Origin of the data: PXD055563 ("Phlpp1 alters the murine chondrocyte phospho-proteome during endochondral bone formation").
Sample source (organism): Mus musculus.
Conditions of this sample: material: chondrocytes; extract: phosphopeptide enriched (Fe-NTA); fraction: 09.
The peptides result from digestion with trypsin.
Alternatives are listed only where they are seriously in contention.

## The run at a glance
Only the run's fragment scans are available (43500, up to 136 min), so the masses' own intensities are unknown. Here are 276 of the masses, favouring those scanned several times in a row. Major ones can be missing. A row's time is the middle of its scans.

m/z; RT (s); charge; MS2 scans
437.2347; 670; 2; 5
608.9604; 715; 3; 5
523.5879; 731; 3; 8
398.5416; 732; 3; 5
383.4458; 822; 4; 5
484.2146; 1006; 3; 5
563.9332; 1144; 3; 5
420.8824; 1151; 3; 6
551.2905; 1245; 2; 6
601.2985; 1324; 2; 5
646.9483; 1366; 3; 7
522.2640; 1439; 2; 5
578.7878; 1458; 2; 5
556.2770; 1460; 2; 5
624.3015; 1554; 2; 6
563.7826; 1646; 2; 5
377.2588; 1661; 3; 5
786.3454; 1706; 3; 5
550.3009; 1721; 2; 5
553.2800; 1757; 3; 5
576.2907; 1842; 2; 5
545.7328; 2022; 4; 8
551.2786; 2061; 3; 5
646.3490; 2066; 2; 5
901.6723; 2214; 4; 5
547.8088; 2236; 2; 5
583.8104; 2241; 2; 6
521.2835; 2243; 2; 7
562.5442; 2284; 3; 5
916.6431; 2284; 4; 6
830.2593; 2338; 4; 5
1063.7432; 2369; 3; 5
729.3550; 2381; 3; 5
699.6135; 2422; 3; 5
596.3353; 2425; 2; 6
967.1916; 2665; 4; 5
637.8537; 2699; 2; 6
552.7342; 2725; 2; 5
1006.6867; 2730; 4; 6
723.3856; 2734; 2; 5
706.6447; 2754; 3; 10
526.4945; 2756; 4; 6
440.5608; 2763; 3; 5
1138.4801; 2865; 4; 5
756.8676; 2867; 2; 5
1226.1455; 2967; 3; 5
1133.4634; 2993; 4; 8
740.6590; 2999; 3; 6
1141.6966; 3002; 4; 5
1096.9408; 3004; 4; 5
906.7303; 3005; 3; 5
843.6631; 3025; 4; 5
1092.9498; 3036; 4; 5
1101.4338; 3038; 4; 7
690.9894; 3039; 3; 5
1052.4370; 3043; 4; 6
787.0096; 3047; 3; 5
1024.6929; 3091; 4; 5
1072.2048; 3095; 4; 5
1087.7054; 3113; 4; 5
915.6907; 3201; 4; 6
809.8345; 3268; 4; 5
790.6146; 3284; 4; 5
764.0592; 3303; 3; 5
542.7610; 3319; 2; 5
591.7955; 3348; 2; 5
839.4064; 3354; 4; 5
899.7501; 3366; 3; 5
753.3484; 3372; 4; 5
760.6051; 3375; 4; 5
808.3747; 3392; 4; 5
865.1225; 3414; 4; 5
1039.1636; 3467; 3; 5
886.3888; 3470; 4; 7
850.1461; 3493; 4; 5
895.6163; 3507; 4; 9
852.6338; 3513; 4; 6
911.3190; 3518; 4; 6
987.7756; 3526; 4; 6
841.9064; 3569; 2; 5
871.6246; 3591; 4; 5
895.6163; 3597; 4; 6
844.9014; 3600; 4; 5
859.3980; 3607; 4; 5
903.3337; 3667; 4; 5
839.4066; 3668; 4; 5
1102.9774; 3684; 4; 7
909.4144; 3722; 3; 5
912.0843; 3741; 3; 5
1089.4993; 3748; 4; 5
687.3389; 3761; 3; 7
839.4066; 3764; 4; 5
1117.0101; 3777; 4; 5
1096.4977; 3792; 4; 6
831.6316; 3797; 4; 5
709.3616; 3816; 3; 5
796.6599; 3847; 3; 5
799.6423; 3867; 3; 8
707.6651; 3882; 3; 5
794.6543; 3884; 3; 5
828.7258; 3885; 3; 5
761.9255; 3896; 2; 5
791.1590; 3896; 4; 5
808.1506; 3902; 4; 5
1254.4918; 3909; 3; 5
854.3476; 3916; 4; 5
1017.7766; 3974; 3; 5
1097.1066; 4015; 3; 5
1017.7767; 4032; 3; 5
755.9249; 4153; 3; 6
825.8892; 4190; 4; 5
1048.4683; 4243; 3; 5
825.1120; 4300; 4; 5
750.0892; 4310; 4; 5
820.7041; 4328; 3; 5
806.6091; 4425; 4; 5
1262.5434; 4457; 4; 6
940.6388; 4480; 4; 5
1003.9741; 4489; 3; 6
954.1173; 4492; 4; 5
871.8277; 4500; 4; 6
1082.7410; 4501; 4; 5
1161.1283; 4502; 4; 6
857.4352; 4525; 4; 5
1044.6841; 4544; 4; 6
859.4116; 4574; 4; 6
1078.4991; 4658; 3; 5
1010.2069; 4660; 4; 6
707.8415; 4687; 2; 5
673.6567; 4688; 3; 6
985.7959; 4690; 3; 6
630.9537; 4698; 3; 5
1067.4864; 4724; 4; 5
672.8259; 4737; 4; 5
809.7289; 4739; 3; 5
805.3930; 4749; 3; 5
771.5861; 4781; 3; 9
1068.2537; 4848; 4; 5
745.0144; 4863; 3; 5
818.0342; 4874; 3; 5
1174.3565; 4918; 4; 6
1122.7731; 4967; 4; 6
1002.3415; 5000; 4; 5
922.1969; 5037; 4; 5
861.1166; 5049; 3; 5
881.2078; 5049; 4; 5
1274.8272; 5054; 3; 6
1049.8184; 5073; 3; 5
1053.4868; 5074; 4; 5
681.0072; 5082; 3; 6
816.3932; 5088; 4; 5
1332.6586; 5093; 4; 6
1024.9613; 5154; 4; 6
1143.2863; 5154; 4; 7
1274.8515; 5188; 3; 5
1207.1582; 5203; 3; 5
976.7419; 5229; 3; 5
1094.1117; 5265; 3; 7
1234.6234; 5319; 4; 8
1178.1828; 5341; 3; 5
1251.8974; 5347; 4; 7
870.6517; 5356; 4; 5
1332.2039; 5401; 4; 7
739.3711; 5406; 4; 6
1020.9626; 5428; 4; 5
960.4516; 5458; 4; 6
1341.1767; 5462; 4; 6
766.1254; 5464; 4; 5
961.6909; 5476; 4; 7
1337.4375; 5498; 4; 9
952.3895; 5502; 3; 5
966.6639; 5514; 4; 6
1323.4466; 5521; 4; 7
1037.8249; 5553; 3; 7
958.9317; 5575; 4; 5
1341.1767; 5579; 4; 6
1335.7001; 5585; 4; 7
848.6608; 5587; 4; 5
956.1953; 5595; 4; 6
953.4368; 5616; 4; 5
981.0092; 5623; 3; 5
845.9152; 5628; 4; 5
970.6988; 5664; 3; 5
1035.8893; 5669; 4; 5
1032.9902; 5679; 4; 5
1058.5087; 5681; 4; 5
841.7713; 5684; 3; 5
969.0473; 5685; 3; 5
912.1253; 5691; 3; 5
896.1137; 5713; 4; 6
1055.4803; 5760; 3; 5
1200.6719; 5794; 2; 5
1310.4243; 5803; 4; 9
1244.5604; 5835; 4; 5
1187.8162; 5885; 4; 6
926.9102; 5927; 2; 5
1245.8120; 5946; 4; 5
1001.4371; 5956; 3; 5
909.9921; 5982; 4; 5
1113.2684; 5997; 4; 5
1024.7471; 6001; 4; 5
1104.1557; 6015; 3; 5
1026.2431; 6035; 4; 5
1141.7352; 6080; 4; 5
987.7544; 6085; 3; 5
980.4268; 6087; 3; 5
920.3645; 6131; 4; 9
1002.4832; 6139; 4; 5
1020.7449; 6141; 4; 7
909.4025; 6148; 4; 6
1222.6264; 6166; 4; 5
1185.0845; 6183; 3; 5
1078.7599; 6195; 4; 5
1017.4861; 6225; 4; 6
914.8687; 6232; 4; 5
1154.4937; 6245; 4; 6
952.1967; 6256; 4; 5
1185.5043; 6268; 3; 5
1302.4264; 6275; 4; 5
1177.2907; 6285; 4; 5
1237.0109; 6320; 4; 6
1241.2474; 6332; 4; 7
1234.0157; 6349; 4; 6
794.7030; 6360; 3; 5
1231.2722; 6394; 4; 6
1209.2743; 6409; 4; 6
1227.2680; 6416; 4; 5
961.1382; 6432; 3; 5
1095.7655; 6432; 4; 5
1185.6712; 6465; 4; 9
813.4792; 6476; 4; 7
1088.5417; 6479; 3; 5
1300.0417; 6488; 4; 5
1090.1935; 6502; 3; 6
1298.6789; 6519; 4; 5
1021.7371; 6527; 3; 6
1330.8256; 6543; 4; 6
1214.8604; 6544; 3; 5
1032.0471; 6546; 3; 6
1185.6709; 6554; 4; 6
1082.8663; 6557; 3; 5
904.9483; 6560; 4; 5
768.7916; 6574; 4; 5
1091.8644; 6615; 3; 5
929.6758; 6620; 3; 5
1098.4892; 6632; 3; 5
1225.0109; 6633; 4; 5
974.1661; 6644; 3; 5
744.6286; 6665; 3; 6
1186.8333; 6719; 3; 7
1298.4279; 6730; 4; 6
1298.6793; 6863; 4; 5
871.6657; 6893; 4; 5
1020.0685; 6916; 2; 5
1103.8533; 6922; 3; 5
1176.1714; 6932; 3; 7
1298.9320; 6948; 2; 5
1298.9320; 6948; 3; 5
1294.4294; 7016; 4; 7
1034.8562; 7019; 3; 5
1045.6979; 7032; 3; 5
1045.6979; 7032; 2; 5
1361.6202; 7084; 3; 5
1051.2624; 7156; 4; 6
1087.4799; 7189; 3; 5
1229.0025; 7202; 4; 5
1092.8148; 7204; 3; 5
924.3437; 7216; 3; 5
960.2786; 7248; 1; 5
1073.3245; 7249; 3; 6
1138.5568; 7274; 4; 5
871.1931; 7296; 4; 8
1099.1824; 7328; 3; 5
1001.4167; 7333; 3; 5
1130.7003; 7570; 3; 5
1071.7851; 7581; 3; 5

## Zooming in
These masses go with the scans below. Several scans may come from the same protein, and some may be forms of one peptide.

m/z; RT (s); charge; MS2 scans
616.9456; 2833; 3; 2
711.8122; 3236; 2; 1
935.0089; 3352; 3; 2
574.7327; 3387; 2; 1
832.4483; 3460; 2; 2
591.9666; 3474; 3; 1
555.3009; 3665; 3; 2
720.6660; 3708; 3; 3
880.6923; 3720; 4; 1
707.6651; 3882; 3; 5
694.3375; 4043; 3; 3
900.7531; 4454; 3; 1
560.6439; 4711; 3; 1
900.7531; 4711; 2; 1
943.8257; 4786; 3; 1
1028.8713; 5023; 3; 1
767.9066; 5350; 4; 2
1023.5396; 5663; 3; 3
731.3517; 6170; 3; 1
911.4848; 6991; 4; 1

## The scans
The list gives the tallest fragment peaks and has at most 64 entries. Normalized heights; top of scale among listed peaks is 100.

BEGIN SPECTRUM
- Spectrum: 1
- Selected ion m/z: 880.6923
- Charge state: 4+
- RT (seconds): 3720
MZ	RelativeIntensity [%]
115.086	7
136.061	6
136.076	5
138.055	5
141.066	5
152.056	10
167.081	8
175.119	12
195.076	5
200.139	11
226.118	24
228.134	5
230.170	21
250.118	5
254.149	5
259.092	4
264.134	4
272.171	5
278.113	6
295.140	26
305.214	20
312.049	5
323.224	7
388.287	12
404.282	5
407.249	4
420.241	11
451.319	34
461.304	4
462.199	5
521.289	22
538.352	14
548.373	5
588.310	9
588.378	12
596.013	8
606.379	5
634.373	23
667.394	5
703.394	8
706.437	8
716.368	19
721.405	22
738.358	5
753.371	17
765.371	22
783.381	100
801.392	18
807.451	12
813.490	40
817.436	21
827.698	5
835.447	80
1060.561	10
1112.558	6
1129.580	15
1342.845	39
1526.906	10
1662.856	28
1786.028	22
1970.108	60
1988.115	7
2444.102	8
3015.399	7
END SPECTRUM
Annotated peaks: [(451.319, "y1 +K(tmtpro)"), (588.378, "y2 +H"), (813.490, "y4 +PQ"), (407.249, "y4^2"), (1342.845, "y6 +PK(tmtpro)"), (420.241, "b1 +(tmtpro)-D"), (521.289, "b2 +T"), (634.373, "b3 +L"), (721.405, "b4 +S"), (835.447, "b5 +N"), (1060.561, "b7 +PQ"), (706.437, "y7-H3PO4^2"), (1786.028, "y10-H3PO4"), (1970.108, "y12-H3PO4"), (703.394, "b4-H2O"), (817.436, "b5-H2O"), (1129.580, "b8-H3PO4"), (606.379, "a3"), (807.451, "a5"), (226.118, "internal-PQ"), (250.118, "internal-YN-CO"), (278.113, "internal-YN"), (462.199, "internal-SPYN"), (136.076, "imm(Y)"), (305.214, "cleaved tag")]
Assignment: (tmtpro)-DTLSNPQS(ph)PQPSPYNS(ph)PK(tmtpro)PQHK(tmtpro) (confidence 85%); alternatively (tmtpro)-DTLSNPQSPQPS(ph)PYNS(ph)PK(tmtpro)PQHK(tmtpro) (confidence 10%)

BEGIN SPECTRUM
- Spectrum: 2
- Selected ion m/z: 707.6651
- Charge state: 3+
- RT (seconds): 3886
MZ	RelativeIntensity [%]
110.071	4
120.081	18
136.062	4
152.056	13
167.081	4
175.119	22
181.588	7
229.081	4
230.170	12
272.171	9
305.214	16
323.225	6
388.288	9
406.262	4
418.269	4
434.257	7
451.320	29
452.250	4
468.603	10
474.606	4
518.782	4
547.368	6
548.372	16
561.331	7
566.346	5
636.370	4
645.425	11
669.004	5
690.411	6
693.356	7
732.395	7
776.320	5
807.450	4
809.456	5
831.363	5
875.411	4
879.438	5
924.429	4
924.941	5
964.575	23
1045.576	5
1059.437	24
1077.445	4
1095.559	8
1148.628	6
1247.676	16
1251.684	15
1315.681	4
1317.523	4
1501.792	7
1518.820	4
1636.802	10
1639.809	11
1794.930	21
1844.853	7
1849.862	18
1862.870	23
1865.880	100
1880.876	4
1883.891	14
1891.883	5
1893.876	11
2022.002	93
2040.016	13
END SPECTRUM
Annotated peaks: [(175.119, "y1 +R"), (418.269, "y4^2 +EK(tmtpro)V"), (964.575, "y5 +E"), (229.081, "b2 +(ac)-AD"), (776.320, "b6"), (1148.628, "y7-H3PO4"), (1518.820, "y10-H3PO4"), (1794.930, "y12-H3PO4"), (1059.437, "b9-H3PO4"), (1317.523, "b11-H3PO4"), (875.411, "b12-H3PO4^2"), (924.941, "b13-H3PO4^2"), (120.081, "imm(F)"), (305.214, "cleaved tag")]
Assignment: (ac)-ADFEDRVS(ph)DEEK(tmtpro)VR (confidence 99%)

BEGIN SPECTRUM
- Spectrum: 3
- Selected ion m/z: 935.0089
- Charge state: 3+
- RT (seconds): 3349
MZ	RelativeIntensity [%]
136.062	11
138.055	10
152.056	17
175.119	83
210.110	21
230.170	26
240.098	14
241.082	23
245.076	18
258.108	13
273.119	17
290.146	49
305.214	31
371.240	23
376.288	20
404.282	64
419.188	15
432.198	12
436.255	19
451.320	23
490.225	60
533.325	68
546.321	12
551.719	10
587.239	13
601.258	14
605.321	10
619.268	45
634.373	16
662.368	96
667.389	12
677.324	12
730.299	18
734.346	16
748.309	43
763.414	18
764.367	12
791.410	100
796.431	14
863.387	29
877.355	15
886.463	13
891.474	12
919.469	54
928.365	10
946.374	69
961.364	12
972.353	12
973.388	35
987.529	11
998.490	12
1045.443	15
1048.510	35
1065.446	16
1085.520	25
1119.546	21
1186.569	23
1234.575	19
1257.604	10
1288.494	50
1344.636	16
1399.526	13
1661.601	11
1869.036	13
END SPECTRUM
Annotated peaks: no ion series assigned
Assignment: unassigned

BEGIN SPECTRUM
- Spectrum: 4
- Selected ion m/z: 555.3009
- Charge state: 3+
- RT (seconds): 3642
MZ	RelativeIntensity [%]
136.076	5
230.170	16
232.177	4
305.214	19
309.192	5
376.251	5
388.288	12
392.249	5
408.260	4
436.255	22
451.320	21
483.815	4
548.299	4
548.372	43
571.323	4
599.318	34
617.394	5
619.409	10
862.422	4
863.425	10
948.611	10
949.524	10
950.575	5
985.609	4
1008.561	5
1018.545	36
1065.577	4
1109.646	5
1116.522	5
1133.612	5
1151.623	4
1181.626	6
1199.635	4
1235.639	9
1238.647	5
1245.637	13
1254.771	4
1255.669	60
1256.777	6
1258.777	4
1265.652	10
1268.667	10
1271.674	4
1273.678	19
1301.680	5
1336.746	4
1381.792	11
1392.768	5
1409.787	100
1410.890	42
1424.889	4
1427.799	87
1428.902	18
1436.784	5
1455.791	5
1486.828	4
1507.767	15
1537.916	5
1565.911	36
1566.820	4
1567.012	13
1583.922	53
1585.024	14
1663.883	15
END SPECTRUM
Annotated peaks: [(451.320, "y1 +K(tmtpro)"), (548.372, "y2 +P"), (1065.577, "y6"), (436.255, "b1 +(tmtpro)-M"), (599.318, "b2 +Y"), (949.524, "b5 +PPR"), (1116.522, "b6 +S(ph)"), (617.394, "y3-H3PO4"), (1018.545, "b6-H3PO4"), (408.260, "a1"), (571.323, "a2"), (1663.883, "prec"), (136.076, "imm(Y)"), (305.214, "cleaved tag")]
Assignment: (tmtpro)-MYPPRS(ph)PK(tmtpro) (confidence 99%)

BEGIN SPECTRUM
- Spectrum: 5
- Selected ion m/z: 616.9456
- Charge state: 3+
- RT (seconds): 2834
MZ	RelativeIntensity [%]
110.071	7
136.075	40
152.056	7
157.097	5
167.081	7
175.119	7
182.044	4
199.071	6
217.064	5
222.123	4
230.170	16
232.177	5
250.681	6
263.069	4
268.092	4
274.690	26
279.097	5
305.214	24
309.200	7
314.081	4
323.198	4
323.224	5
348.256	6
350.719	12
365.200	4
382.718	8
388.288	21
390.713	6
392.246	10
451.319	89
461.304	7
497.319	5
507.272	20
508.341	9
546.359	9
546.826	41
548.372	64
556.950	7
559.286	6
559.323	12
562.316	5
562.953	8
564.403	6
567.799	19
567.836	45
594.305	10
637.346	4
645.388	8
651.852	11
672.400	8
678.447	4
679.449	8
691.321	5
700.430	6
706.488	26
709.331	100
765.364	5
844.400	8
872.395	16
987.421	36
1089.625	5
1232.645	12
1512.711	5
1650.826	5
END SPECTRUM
Annotated peaks: [(451.319, "y1 +K(tmtpro)"), (548.372, "y2 +P"), (274.690, "y2^2"), (392.246, "b1 +(tmtpro)-S"), (507.272, "b2 +D"), (594.305, "b3 +S"), (709.331, "b4 +D"), (872.395, "b5 +Y"), (987.421, "b6 +D"), (309.200, "y3-H3PO4^2"), (844.400, "y4-H2O"), (382.718, "y4-H3PO4^2"), (691.321, "b4-H2O"), (263.069, "internal-DM(ox)"), (279.097, "internal-DY"), (136.075, "imm(Y)"), (305.214, "cleaved tag")]
Assignment: (tmtpro)-SDSDYDM(ox)S(ph)PK(tmtpro) (confidence 99%)

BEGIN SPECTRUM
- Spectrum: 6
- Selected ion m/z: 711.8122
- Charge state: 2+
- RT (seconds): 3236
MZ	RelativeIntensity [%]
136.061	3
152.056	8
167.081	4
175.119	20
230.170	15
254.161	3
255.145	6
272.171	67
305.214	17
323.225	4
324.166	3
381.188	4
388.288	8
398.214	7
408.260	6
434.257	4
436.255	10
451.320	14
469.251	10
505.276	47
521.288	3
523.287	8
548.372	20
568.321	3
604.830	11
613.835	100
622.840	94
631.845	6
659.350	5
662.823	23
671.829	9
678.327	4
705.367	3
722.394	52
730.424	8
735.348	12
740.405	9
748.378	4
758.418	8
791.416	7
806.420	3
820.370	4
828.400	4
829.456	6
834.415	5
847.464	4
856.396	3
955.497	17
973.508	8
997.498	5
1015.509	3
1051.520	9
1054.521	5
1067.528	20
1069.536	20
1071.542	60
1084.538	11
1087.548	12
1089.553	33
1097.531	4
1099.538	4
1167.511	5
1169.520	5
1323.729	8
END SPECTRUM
Annotated peaks: [(175.119, "y1 +R"), (272.171, "y2 +P"), (820.370, "y8"), (436.255, "b1 +(tmtpro)-M"), (856.396, "b5"), (254.161, "y2-H2O"), (255.145, "y2-NH3"), (398.214, "y4-H3PO4"), (469.251, "y5-H3PO4"), (568.321, "y6-H3PO4"), (722.394, "y8-H3PO4"), (505.276, "b2-H3PO4"), (659.350, "b4-H3PO4"), (758.418, "b5-H3PO4"), (829.456, "b6-H3PO4"), (408.260, "a1"), (828.400, "a5"), (662.823, "prec-H3PO4^2"), (305.214, "cleaved tag")]
Assignment: (tmtpro)-MS(ph)PGVAGS(ph)PR (confidence 99%)

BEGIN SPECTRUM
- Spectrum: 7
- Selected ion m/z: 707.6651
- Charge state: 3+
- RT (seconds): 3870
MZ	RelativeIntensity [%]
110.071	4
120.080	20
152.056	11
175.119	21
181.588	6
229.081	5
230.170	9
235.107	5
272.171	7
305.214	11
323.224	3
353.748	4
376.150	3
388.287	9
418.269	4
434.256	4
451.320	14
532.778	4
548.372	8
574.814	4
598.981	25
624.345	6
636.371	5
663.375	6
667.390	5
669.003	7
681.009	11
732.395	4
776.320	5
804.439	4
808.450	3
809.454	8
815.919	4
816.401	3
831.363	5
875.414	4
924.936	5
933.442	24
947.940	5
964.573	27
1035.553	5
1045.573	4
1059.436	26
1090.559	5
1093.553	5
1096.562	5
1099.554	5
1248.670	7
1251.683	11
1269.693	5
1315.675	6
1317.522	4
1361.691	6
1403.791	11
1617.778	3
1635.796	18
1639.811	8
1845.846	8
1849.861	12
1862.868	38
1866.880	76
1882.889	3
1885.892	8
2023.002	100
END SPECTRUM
Same precursor as scan 2 and at about the same time. Shared peaks include that scan's b2, b6, y1, y4^2 and y5.
Annotated peaks: [(175.119, "y1 +R"), (353.748, "y3^2 +K(tmtpro)V"), (418.269, "y4^2 +E"), (964.573, "y5 +E"), (229.081, "b2 +(ac)-AD"), (376.150, "b3 +F"), (776.320, "b6 +EDR"), (574.814, "y7-H3PO4^2"), (624.345, "y8-H3PO4^2"), (1403.791, "y9-H3PO4"), (1059.436, "b9-H3PO4"), (1317.522, "b11-H3PO4"), (875.414, "b12-H3PO4^2"), (120.080, "imm(F)"), (305.214, "cleaved tag")]
Assignment: (ac)-ADFEDRVS(ph)DEEK(tmtpro)VR (confidence 99%)

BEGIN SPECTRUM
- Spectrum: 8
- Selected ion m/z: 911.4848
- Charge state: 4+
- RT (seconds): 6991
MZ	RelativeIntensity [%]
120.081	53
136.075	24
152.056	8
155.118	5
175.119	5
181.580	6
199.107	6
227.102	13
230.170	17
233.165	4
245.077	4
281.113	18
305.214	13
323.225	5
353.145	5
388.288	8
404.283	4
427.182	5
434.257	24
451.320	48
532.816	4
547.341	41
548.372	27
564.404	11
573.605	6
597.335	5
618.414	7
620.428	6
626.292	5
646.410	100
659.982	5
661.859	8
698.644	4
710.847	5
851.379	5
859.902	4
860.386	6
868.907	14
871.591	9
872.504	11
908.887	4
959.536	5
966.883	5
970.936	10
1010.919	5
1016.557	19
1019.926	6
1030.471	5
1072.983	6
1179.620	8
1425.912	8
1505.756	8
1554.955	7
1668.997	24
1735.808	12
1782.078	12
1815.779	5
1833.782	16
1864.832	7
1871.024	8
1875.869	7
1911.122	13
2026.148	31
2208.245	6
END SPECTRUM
Annotated peaks: [(451.320, "y1 +K(tmtpro)"), (548.372, "y2 +P"), (871.591, "y5 +PLL"), (620.428, "y8^2 +LVR"), (1425.912, "y10 +AD"), (1554.955, "y11 +E"), (1668.997, "y12 +N"), (1782.078, "y13 +I"), (1911.122, "y14 +E"), (2026.148, "y15 +D"), (434.257, "b1 +(tmtpro)-E"), (547.341, "b2 +I"), (646.410, "b3 +V"), (872.504, "b5 +PE"), (959.536, "b6 +S"), (1016.557, "b7 +G"), (1179.620, "b8 +Y"), (2208.245, "y17-H3PO4"), (618.414, "a3"), (199.107, "internal-PE-CO"), (227.102, "internal-PE"), (245.077, "internal-DE"), (136.075, "imm(Y)"), (305.214, "cleaved tag")]
Assignment: (tmtpro)-EIVPESGYSAS(ph)IDEINEADLVRPLLPK(tmtpro) (confidence 60%); alternatively (tmtpro)-EIVPESGYS(ph)ASIDEINEADLVRPLLPK(tmtpro) (confidence 35%)

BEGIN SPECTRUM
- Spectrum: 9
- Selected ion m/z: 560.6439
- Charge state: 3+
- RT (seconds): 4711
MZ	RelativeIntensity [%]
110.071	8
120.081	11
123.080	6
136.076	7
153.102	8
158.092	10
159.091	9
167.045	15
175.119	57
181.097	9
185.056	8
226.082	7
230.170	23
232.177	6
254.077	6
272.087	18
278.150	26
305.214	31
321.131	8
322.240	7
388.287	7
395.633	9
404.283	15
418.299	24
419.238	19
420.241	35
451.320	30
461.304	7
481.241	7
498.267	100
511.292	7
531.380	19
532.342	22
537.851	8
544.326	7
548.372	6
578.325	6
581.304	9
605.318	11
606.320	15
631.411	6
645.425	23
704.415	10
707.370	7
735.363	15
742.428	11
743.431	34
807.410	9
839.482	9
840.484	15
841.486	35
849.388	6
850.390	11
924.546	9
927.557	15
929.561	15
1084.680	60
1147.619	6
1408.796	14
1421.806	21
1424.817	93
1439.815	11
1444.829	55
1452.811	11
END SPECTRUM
Annotated peaks: [(175.119, "y1 +R"), (498.267, "y4 +PPE"), (418.299, "b1 +(tmtpro)-L"), (531.380, "b2 +L"), (645.425, "b3 +N"), (158.092, "y1-NH3"), (481.241, "y4-NH3"), (581.304, "y5-H3PO4"), (1084.680, "b7-H3PO4"), (704.415, "b10-H3PO4^2"), (305.214, "cleaved tag")]
Assignment: (tmtpro)-LLNLSRT(ph)PPER (confidence 70%); alternatively (tmtpro)-LLNLS(ph)RTPPER (confidence 10%)

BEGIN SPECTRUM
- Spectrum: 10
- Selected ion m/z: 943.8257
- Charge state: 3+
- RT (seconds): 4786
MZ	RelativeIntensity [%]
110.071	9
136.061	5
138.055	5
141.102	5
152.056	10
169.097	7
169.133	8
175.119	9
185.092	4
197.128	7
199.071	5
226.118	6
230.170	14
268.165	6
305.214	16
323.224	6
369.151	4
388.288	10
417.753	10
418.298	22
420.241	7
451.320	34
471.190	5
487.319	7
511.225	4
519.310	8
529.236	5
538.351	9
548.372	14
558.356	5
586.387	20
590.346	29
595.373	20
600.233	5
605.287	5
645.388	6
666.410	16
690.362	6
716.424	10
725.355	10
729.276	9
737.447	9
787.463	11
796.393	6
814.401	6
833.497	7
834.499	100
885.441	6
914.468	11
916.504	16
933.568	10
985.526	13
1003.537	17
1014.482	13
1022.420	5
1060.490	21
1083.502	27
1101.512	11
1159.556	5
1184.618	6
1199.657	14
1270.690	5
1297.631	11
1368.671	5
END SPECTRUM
Annotated peaks: [(451.320, "y1 +K(tmtpro)"), (538.351, "y2 +S"), (595.373, "y3 +G"), (666.410, "y4 +A"), (737.447, "y5 +A"), (834.499, "y6 +P"), (417.753, "y6^2"), (933.568, "y7 +V"), (418.298, "b1 +(tmtpro)-L"), (814.401, "b5"), (885.441, "b6 +A"), (1014.482, "b7 +E"), (1101.512, "b8 +S"), (1297.631, "b10 +PV"), (1368.671, "b11 +A"), (487.319, "b2-H3PO4"), (558.356, "b3-H3PO4"), (645.388, "b4-H3PO4"), (725.355, "b4-H2O"), (716.424, "b5-H3PO4"), (796.393, "b5-H2O"), (787.463, "b6-H3PO4"), (916.504, "b7-H3PO4"), (1003.537, "b8-H3PO4"), (1083.502, "b8-H2O"), (1199.657, "b10-H3PO4"), (1270.690, "b11-H3PO4"), (141.102, "internal-PA-CO"), (169.097, "internal-PA"), (169.133, "internal-PV-CO"), (185.092, "internal-SP"), (197.128, "internal-PV"), (268.165, "internal-PVA"), (305.214, "cleaved tag")]
Assignment: (tmtpro)-LS(ph)ASAAESPVAGGSGGAAAVPAAGSK(tmtpro) (confidence 98%)

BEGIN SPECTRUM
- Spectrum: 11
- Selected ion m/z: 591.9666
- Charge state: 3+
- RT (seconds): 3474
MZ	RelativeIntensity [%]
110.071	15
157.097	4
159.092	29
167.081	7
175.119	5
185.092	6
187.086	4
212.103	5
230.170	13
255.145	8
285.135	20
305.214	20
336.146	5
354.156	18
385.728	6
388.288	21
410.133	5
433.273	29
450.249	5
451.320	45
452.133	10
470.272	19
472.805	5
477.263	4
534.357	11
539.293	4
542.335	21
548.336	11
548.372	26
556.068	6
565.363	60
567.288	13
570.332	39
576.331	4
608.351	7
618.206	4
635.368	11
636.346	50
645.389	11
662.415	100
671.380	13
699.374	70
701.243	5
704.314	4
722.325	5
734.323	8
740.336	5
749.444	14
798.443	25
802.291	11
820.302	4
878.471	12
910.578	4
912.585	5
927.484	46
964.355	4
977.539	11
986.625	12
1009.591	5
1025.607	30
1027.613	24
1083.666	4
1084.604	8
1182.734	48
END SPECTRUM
Annotated peaks: [(175.119, "y1 +R"), (470.272, "y4 +PTP"), (734.323, "y6 +PS(ph)"), (433.273, "b1 +(tmtpro)-Q"), (570.332, "b2 +H"), (699.374, "b3 +E"), (798.443, "b4 +V"), (927.484, "b5 +E"), (255.145, "y2-NH3"), (539.293, "y5-H3PO4"), (636.346, "y6-H3PO4"), (878.471, "y8-H3PO4"), (977.539, "y9-H3PO4"), (542.335, "a2"), (671.380, "a3"), (110.071, "imm(H)"), (305.214, "cleaved tag")]
Assignment: (tmtpro)-QHEVEIPS(ph)PTPR (confidence 98%)

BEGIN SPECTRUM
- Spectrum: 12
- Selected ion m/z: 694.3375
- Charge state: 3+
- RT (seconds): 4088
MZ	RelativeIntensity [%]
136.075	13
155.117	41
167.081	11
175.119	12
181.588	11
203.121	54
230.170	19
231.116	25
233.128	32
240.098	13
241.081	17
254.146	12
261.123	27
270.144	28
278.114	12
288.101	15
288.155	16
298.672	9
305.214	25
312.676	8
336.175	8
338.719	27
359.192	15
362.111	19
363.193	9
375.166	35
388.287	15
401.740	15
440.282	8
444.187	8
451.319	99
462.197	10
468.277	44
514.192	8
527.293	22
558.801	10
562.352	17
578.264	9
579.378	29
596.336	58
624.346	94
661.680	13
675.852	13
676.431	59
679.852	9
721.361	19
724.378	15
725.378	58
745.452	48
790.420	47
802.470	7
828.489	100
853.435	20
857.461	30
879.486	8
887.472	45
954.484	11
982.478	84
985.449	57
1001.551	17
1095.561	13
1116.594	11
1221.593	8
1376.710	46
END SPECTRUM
Annotated peaks: [(175.119, "y1 +R"), (527.293, "y5"), (624.346, "y6 +P"), (312.676, "y6^2"), (985.449, "y9 +PPS(ph)"), (468.277, "b1 +(tmtpro)-Y"), (596.336, "b2 +Q"), (725.378, "b3 +E"), (853.435, "b4 +Q"), (982.478, "b5 +E"), (1095.561, "b6 +L"), (790.420, "y8-H3PO4"), (887.472, "y9-H3PO4"), (440.282, "a1"), (954.484, "a5"), (362.111, "internal-PPS(ph)"), (136.075, "imm(Y)"), (305.214, "cleaved tag")]
Assignment: (tmtpro)-YQEQELPPS(ph)PPSAPR as its M+1 isotope (confidence 90%)

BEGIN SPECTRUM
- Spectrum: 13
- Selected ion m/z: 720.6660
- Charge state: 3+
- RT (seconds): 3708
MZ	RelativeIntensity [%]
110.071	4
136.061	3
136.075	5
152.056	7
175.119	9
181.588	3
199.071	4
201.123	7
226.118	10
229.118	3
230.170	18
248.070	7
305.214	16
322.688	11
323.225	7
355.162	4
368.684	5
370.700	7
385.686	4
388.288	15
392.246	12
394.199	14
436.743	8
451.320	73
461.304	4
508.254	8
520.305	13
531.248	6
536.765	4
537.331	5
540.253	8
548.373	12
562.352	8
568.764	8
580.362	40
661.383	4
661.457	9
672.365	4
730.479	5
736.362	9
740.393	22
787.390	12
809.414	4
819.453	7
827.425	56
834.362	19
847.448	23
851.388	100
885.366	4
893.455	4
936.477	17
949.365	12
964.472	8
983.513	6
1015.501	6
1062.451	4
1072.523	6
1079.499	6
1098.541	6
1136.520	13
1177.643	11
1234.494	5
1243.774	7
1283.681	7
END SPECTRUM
Annotated peaks: [(451.320, "y1 +K(tmtpro)"), (580.362, "y2 +E"), (740.393, "y3 +C(cam)"), (370.700, "y3^2"), (827.425, "y4 +S"), (983.513, "y6 +GV"), (1098.541, "y7 +D"), (392.246, "b1 +(tmtpro)-S"), (520.305, "b2 +Q"), (949.365, "b5 +S(ph)M(ox)D"), (1062.451, "b6 +I"), (1234.494, "b8 +DG"), (562.352, "y2-H2O"), (809.414, "y4-H2O"), (736.362, "b4-H3PO4"), (851.388, "b5-H3PO4"), (885.366, "b5-CH4SO"), (964.472, "b6-H3PO4"), (1079.499, "b7-H3PO4"), (1136.520, "b8-H3PO4"), (201.123, "internal-DI-CO"), (229.118, "internal-DI"), (248.070, "internal-SC(cam)"), (305.214, "cleaved tag")]
Assignment: (tmtpro)-SQS(ph)M(ox)DIDGVSC(cam)EK(tmtpro) (confidence 99%)

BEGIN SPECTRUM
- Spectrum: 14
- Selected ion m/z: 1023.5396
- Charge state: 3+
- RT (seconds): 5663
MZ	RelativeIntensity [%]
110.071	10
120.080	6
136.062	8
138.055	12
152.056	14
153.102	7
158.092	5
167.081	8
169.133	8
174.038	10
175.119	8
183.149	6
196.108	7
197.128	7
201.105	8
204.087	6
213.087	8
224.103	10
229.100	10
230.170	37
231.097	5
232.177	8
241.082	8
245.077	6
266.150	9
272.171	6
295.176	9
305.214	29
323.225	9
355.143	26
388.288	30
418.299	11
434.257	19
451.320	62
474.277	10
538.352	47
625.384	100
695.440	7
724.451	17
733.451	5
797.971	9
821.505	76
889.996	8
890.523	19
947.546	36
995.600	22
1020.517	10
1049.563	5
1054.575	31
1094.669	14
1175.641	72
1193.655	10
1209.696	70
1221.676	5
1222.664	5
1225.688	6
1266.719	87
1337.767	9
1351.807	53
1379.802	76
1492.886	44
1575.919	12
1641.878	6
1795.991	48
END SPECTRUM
Annotated peaks: [(451.320, "y1 +K(tmtpro)"), (538.352, "y2 +S"), (625.384, "y3 +S"), (724.451, "y4 +V"), (821.505, "y5 +P"), (434.257, "b1 +(tmtpro)-E"), (995.600, "b3 +K(tmtpro)E"), (1094.669, "b4 +V"), (1209.696, "b5 +D"), (1266.719, "b6 +G"), (1379.802, "b7 +L"), (1492.886, "b8 +L"), (1795.991, "b11 +TSD"), (890.523, "y6-H3PO4"), (947.546, "y7-H3PO4"), (474.277, "y7-H3PO4^2"), (1175.641, "y9-H3PO4"), (1575.919, "b9-H2O"), (1351.807, "a7"), (169.133, "internal-PV-CO"), (197.128, "internal-PV"), (201.105, "internal-PM-CO"), (213.087, "internal-DP"), (229.100, "internal-PM"), (305.214, "cleaved tag")]
Assignment: (tmtpro)-EK(tmtpro)EVDGLLTSDPMGS(ph)PVSSK(tmtpro) (confidence 99%)

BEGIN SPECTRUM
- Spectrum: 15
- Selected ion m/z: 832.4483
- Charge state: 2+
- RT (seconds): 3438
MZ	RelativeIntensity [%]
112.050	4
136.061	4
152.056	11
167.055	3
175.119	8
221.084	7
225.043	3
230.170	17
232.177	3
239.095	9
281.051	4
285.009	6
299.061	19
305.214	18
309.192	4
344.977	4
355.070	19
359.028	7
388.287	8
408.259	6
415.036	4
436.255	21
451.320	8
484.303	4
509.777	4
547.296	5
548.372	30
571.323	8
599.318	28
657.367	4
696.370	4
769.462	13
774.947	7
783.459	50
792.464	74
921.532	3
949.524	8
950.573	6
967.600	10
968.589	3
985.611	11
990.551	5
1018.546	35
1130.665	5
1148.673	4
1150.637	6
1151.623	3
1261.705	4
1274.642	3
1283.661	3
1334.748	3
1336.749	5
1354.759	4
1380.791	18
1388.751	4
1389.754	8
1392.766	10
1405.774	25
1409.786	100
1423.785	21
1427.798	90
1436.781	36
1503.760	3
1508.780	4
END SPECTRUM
The same neutral mass as scan 4, at another charge, but 3 min earlier. Shared peaks include that scan's b1, b2, b5, y1 and y2.
Annotated peaks: [(451.320, "y1 +K(tmtpro)"), (548.372, "y2 +P"), (436.255, "b1 +(tmtpro)-M"), (599.318, "b2 +Y"), (696.370, "b3 +P"), (949.524, "b5 +PR"), (967.600, "y6-H3PO4"), (484.303, "y6-H3PO4^2"), (1130.665, "y7-H3PO4"), (1018.546, "b6-H3PO4"), (509.777, "b6-H3PO4^2"), (408.259, "a1"), (571.323, "a2"), (921.532, "a5"), (783.459, "prec-H3PO4^2"), (305.214, "cleaved tag")]
Assignment: (tmtpro)-MYPPRS(ph)PK(tmtpro) (confidence 99%)

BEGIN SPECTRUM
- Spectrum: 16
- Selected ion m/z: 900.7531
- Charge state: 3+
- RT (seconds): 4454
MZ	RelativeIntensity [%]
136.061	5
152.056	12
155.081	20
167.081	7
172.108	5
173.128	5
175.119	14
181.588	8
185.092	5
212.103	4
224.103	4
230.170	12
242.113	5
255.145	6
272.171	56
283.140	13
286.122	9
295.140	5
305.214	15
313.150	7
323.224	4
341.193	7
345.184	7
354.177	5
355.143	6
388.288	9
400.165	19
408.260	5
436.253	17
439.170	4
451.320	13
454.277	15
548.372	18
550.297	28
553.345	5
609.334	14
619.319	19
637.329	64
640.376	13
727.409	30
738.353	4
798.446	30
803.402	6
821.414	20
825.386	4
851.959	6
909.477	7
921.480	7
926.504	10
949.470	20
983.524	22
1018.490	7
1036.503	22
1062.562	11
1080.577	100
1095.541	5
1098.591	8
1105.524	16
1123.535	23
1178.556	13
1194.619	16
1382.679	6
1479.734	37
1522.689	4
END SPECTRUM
Annotated peaks: [(175.119, "y1 +R"), (272.171, "y2 +P"), (439.170, "y3 +S(ph)"), (738.353, "y6 +SVL"), (825.386, "y7 +S"), (1178.556, "y11"), (436.253, "b1 +(tmtpro)-M"), (550.297, "b2 +N"), (637.329, "b3 +S"), (821.414, "b5 +PS"), (949.470, "b6 +Q"), (1036.503, "b7 +S"), (1123.535, "b8 +S"), (1522.689, "b12"), (255.145, "y2-NH3"), (341.193, "y3-H3PO4"), (454.277, "y4-H3PO4"), (553.345, "y5-H3PO4"), (640.376, "y6-H3PO4"), (727.409, "y7-H3PO4"), (798.446, "y8-H3PO4"), (926.504, "y9-H3PO4"), (983.524, "y10-H3PO4"), (1080.577, "y11-H3PO4"), (1194.619, "y12-H3PO4"), (1382.679, "y14-H3PO4"), (1479.734, "y15-H3PO4"), (619.319, "b3-H2O"), (803.402, "b5-H2O"), (1018.490, "b7-H2O"), (1105.524, "b8-H2O"), (408.260, "a1"), (609.334, "a3"), (921.480, "a6"), (1095.541, "a8"), (155.081, "internal-PG"), (167.081, "internal-SP-H2O"), (185.092, "internal-SP"), (212.103, "internal-NP"), (224.103, "internal-SPG-H2O"), (242.113, "internal-SPG"), (283.140, "internal-PGQ"), (286.122, "internal-PGM"), (295.140, "internal-PSQ-H2O"), (313.150, "internal-PSQ"), (354.177, "internal-PGQA"), (400.165, "internal-PGMN"), (305.214, "cleaved tag")]
Assignment: (tmtpro)-MNSPSQSSPGMNPGQASSVLS(ph)PR (confidence 99%)

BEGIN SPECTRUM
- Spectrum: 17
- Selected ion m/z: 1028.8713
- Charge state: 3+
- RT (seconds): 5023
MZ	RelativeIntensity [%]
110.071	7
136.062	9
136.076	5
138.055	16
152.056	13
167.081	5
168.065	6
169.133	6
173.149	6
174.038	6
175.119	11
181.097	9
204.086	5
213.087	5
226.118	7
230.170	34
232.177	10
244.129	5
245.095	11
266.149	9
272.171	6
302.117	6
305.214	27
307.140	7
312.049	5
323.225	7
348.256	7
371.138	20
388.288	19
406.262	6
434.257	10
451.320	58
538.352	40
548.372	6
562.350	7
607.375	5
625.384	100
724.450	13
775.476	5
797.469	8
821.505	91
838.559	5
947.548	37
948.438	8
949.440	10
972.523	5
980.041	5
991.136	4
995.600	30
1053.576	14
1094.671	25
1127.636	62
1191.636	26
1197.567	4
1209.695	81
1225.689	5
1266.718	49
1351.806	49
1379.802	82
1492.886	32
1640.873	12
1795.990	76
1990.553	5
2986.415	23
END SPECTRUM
Compared with scan 14, the neutral mass is about 16.00 Da heavier. The peaks in common include scan 14's b7, b8, b11, y1, y2, y3, y4 and y5.
Annotated peaks: [(451.320, "y1 +K(tmtpro)"), (538.352, "y2 +S"), (625.384, "y3 +S"), (724.450, "y4 +V"), (821.505, "y5 +P"), (434.257, "b1 +(tmtpro)-E"), (995.600, "b3 +K(tmtpro)E"), (1094.671, "b4 +V"), (1209.695, "b5 +D"), (1266.718, "b6 +G"), (1379.802, "b7 +L"), (1492.886, "b8 +L"), (797.469, "b9^2 +T"), (1795.990, "b11 +SD"), (607.375, "y3-H2O"), (947.548, "y7-H3PO4"), (1191.636, "y9-H3PO4"), (406.262, "a1"), (838.559, "a2"), (1351.806, "a7"), (213.087, "internal-DP"), (245.095, "internal-PM(ox)"), (302.117, "internal-PM(ox)G"), (562.350, "internal-K(tmtpro)E"), (305.214, "cleaved tag")]
Assignment: (tmtpro)-EK(tmtpro)EVDGLLTSDPM(ox)GS(ph)PVSSK(tmtpro) (confidence 99%)

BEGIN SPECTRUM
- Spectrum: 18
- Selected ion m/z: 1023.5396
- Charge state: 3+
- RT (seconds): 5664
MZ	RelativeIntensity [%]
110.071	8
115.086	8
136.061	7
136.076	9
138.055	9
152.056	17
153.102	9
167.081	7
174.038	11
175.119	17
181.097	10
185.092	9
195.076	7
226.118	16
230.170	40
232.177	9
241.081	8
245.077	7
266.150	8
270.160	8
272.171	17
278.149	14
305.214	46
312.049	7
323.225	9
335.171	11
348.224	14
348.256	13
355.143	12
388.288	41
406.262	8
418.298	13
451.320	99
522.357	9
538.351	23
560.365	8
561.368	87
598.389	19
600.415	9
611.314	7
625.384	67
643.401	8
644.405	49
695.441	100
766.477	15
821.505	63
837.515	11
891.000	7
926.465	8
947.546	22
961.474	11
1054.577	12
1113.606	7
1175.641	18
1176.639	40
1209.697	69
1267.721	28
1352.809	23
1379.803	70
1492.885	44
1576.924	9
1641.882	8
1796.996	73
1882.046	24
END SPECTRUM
Same precursor as scan 14 and at about the same time. Shared peaks include that scan's b5, b7, b8, y1, y2, y3 and y5.
Annotated peaks: [(451.320, "y1 +K(tmtpro)"), (538.351, "y2 +S"), (625.384, "y3 +S"), (821.505, "y5 +PV"), (1209.697, "b5"), (1379.803, "b7 +GL"), (1492.885, "b8 +L"), (947.546, "y7-H3PO4"), (1175.641, "y9-H3PO4"), (406.262, "a1"), (305.214, "cleaved tag")]
Assignment: (tmtpro)-EK(tmtpro)EVDGLLTSDPMGS(ph)PVSSK(tmtpro) (confidence 90%)

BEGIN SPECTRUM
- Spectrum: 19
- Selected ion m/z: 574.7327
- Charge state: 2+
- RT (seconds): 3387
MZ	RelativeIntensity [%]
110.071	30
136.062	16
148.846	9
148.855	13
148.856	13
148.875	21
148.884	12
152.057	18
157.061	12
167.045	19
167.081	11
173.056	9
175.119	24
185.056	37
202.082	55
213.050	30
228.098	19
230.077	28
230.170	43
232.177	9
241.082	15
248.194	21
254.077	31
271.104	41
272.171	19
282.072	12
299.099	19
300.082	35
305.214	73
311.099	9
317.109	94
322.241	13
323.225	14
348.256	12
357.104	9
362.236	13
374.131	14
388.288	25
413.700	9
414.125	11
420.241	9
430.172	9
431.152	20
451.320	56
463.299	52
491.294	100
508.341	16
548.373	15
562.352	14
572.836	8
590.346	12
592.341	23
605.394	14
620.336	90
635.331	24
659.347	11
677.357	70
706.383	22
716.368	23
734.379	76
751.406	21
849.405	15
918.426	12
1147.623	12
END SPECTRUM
Annotated peaks: [(491.294, "b1 +(tmtpro)-W"), (620.336, "b2 +E"), (677.357, "b3 +G"), (734.379, "b4 +G"), (849.405, "b5 +D"), (202.082, "y2-H3PO4"), (317.109, "y3-H3PO4"), (374.131, "y4-H3PO4"), (431.152, "y5-H3PO4"), (659.347, "b3-H2O"), (716.368, "b4-H2O"), (918.426, "b6-H3PO4"), (463.299, "a1"), (592.341, "a2"), (706.383, "a4"), (230.077, "internal-GGD"), (305.214, "cleaved tag")]
Assignment: (tmtpro)-WEGGDS(ph)N (confidence 99%)

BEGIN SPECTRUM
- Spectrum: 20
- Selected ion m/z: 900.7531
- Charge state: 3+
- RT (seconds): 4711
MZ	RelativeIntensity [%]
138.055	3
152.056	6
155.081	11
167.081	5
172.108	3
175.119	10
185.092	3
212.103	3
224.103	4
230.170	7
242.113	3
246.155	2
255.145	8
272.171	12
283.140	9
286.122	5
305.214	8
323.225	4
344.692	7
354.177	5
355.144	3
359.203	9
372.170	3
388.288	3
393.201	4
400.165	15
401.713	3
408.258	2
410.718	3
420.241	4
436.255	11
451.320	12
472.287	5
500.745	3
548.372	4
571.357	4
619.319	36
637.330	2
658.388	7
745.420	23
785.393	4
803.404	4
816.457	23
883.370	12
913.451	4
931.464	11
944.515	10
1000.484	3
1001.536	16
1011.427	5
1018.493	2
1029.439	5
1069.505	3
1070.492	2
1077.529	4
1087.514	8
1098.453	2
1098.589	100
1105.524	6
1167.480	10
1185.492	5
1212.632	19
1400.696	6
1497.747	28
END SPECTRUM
The same precursor as scan 16, but 4 min later. A modification may sit on another residue here, which would move the fragments between the two sites. Recurring here: that scan's b1, y1 and y2.
Annotated peaks: [(175.119, "y1 +R"), (272.171, "y2 +P"), (359.203, "y3 +S"), (472.287, "y4 +L"), (571.357, "y5 +V"), (658.388, "y6 +S"), (745.420, "y7 +S"), (816.457, "y8 +A"), (944.515, "y9 +Q"), (1001.536, "y10 +G"), (1098.589, "y11 +P"), (1212.632, "y12 +N"), (1400.696, "y14 +GM"), (1497.747, "y15 +P"), (436.255, "b1 +(tmtpro)-M"), (1029.439, "b6"), (255.145, "y2-NH3"), (619.319, "b3-H3PO4"), (803.404, "b5-H3PO4"), (883.370, "b5-H2O"), (931.464, "b6-H3PO4"), (1011.427, "b6-H2O"), (1018.493, "b7-H3PO4"), (1098.453, "b7-H2O"), (1105.524, "b8-H3PO4"), (1185.492, "b8-H2O"), (408.258, "a1"), (155.081, "internal-PG"), (167.081, "internal-PS-H2O"), (185.092, "internal-PS"), (212.103, "internal-NP"), (224.103, "internal-SPG-H2O"), (242.113, "internal-SPG"), (283.140, "internal-PGQ"), (286.122, "internal-PGM"), (354.177, "internal-PGQA"), (400.165, "internal-PGMN"), (305.214, "cleaved tag")]
Assignment: (tmtpro)-MNS(ph)PSQSSPGMNPGQASSVLSPR (confidence 95%)

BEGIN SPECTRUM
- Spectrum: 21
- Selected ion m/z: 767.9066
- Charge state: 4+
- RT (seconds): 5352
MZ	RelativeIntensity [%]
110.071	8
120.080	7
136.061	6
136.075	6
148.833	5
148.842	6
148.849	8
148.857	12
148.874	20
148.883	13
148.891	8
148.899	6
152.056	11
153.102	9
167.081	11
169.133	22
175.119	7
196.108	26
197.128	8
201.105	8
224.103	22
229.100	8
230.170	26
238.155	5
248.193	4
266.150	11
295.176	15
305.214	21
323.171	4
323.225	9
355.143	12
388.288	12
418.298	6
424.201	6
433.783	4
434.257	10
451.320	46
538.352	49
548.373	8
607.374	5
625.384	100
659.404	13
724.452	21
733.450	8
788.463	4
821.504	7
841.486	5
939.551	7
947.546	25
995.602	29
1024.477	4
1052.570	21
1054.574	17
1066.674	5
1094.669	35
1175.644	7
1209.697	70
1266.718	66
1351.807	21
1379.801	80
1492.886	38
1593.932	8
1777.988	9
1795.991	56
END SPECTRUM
Same neutral mass as scan 14, in a different charge state, but 5 min earlier. Recurring here: that scan's b7, b8, b11, y1, y2, y3, y4 and y5.
Annotated peaks: [(451.320, "y1 +K(tmtpro)"), (538.352, "y2 +S"), (625.384, "y3 +S"), (724.452, "y4 +V"), (821.504, "y5 +P"), (434.257, "b1 +(tmtpro)-E"), (433.783, "b2^2 +K(tmtpro)"), (995.602, "b3 +E"), (1094.669, "b4 +V"), (1209.697, "b5 +D"), (1266.718, "b6 +G"), (1379.801, "b7 +L"), (1492.886, "b8 +L"), (1593.932, "b9 +T"), (1795.991, "b11 +SD"), (607.374, "y3-H2O"), (947.546, "y7-H3PO4"), (1175.644, "y9-H3PO4"), (788.463, "b9-H2O^2"), (1777.988, "b11-H2O"), (1066.674, "a4"), (1351.807, "a7"), (169.133, "internal-PV-CO"), (197.128, "internal-PV"), (201.105, "internal-PM-CO"), (229.100, "internal-PM"), (305.214, "cleaved tag")]
Assignment: (tmtpro)-EK(tmtpro)EVDGLLTSDPMGS(ph)PVSSK(tmtpro) (confidence 99%)

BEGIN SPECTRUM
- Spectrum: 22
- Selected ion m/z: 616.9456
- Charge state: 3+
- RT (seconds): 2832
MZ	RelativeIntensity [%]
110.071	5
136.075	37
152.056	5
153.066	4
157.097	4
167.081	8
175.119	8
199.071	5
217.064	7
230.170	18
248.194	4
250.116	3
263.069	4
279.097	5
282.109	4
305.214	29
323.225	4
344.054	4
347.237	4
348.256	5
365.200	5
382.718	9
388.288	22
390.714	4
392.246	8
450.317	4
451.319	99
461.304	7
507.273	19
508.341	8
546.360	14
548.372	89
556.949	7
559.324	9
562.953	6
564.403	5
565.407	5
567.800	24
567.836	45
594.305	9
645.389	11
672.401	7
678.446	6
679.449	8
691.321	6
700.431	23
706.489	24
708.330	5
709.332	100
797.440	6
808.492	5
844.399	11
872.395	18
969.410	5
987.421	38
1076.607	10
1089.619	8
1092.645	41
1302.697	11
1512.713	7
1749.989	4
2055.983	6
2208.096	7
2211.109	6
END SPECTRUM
The same precursor as scan 5 and at about the same time. The peaks in common include scan 5's b1, b2, b3, b4, b5, b6, y1 and y2.
Annotated peaks: [(451.319, "y1 +K(tmtpro)"), (548.372, "y2 +P"), (392.246, "b1 +(tmtpro)-S"), (507.273, "b2 +D"), (594.305, "b3 +S"), (709.332, "b4 +D"), (872.395, "b5 +Y"), (987.421, "b6 +D"), (844.399, "y4-H2O"), (382.718, "y4-H3PO4^2"), (691.321, "b4-H2O"), (969.410, "b6-H2O"), (263.069, "internal-DM(ox)"), (279.097, "internal-DY"), (136.075, "imm(Y)"), (305.214, "cleaved tag")]
Assignment: (tmtpro)-SDSDYDM(ox)S(ph)PK(tmtpro) (confidence 99%)

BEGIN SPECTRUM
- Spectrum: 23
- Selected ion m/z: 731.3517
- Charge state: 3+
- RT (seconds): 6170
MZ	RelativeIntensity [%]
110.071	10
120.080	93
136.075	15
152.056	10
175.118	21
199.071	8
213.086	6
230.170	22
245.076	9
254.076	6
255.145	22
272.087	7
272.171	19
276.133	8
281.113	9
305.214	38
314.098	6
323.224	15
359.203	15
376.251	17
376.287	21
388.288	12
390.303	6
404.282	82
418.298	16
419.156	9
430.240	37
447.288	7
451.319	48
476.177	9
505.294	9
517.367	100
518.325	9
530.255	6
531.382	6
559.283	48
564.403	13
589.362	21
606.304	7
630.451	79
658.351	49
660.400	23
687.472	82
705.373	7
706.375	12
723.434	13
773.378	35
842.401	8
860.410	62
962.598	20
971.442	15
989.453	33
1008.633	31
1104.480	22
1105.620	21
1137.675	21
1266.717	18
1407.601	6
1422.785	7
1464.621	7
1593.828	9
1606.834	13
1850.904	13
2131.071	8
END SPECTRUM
Annotated peaks: [(175.118, "y1 +R"), (272.171, "y2 +P"), (359.203, "y3 +S"), (430.240, "y4 +A"), (559.283, "y5 +E"), (658.351, "y6 +V"), (773.378, "y7 +D"), (860.410, "y8 +S"), (989.453, "y9 +E"), (1104.480, "y10 +D"), (404.282, "b1 +(tmtpro)-V"), (517.367, "b2 +L"), (630.451, "b3 +L"), (687.472, "b4 +G"), (255.145, "y2-NH3"), (842.401, "y8-H2O"), (971.442, "y9-H2O"), (1407.601, "y13-H3PO4"), (1464.621, "y14-H3PO4"), (1105.620, "b8-H3PO4"), (376.287, "a1"), (245.076, "internal-DE"), (120.080, "imm(F)"), (305.214, "cleaved tag")]
Assignment: (tmtpro)-VLLGFS(ph)SDESDVEASPR (confidence 55%); alternatively (tmtpro)-VLLGFSS(ph)DESDVEASPR (confidence 45%)

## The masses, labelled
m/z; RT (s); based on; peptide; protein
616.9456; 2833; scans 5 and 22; (tmtpro)-SDSDYDM(ox)S(ph)PK(tmtpro); Pde4a
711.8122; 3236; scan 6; (tmtpro)-MS(ph)PGVAGS(ph)PR; Ncoa2
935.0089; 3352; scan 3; unassigned; -
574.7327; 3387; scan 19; (tmtpro)-WEGGDS(ph)N; Atxn2l
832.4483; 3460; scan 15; (tmtpro)-MYPPRS(ph)PK(tmtpro); Atxn2l
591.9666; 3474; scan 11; (tmtpro)-QHEVEIPS(ph)PTPR; Pde4a
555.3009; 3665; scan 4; (tmtpro)-MYPPRS(ph)PK(tmtpro); Atxn2l
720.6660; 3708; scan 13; (tmtpro)-SQS(ph)M(ox)DIDGVSC(cam)EK(tmtpro); Ube4b
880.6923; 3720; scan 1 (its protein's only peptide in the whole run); (tmtpro)-DTLSNPQS(ph)PQPSPYNS(ph)PK(tmtpro)PQHK(tmtpro) (site uncertain); Nedd4l (rests on one peptide)
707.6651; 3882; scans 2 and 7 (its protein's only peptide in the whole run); (ac)-ADFEDRVS(ph)DEEK(tmtpro)VR; Capza1 (rests on one peptide)
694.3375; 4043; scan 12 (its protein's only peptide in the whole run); (tmtpro)-YQEQELPPS(ph)PPSAPR as its M+1 isotope; Rras (rests on one peptide)
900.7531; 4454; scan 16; (tmtpro)-MNSPSQSSPGMNPGQASSVLS(ph)PR; Ncoa2
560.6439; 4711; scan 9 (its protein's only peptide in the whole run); (tmtpro)-LLNLSRT(ph)PPER (uncertain); Pprc1, if the peptide is right (rests on one peptide)
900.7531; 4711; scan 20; (tmtpro)-MNS(ph)PSQSSPGMNPGQASSVLSPR; Ncoa2
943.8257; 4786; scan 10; (tmtpro)-LS(ph)ASAAESPVAGGSGGAAAVPAAGSK(tmtpro); Lemd3
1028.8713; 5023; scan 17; (tmtpro)-EK(tmtpro)EVDGLLTSDPM(ox)GS(ph)PVSSK(tmtpro); Atxn2l
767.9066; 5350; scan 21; (tmtpro)-EK(tmtpro)EVDGLLTSDPMGS(ph)PVSSK(tmtpro); Atxn2l
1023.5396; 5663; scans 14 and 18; (tmtpro)-EK(tmtpro)EVDGLLTSDPMGS(ph)PVSSK(tmtpro); Atxn2l
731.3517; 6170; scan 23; (tmtpro)-VLLGFS(ph)SDESDVEASPR (site uncertain); Lemd3
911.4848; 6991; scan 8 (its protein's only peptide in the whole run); (tmtpro)-EIVPESGYSAS(ph)IDEINEADLVRPLLPK(tmtpro) (site uncertain); Son (rests on one peptide)

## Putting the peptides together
- Scans 4, 14, 15, 17, 18, 19 and 21: 3 peptides of Ataxin-2-like protein (Atxn2l, Q7TQH0). These scans cover residues 229-235, 448-455 and 583-602 of its 1049 residues.
- Scans 5, 11 and 22: 2 peptides of 3',5'-cyclic-AMP phosphodiesterase 4A (Pde4a, O89084). These scans cover residues 145-154 and 290-301 of its 844 residues.
- Scans 6, 16 and 20: 2 peptides of Nuclear receptor coactivator 2 (Ncoa2, Q61026). These scans cover residues 467-489 and 492-501 of its 1462 residues.
- Scans 10 and 23: 2 peptides of Inner nuclear membrane protein Man1 (Lemd3, Q9WU40). These scans cover residues 105-147 of its 921 residues.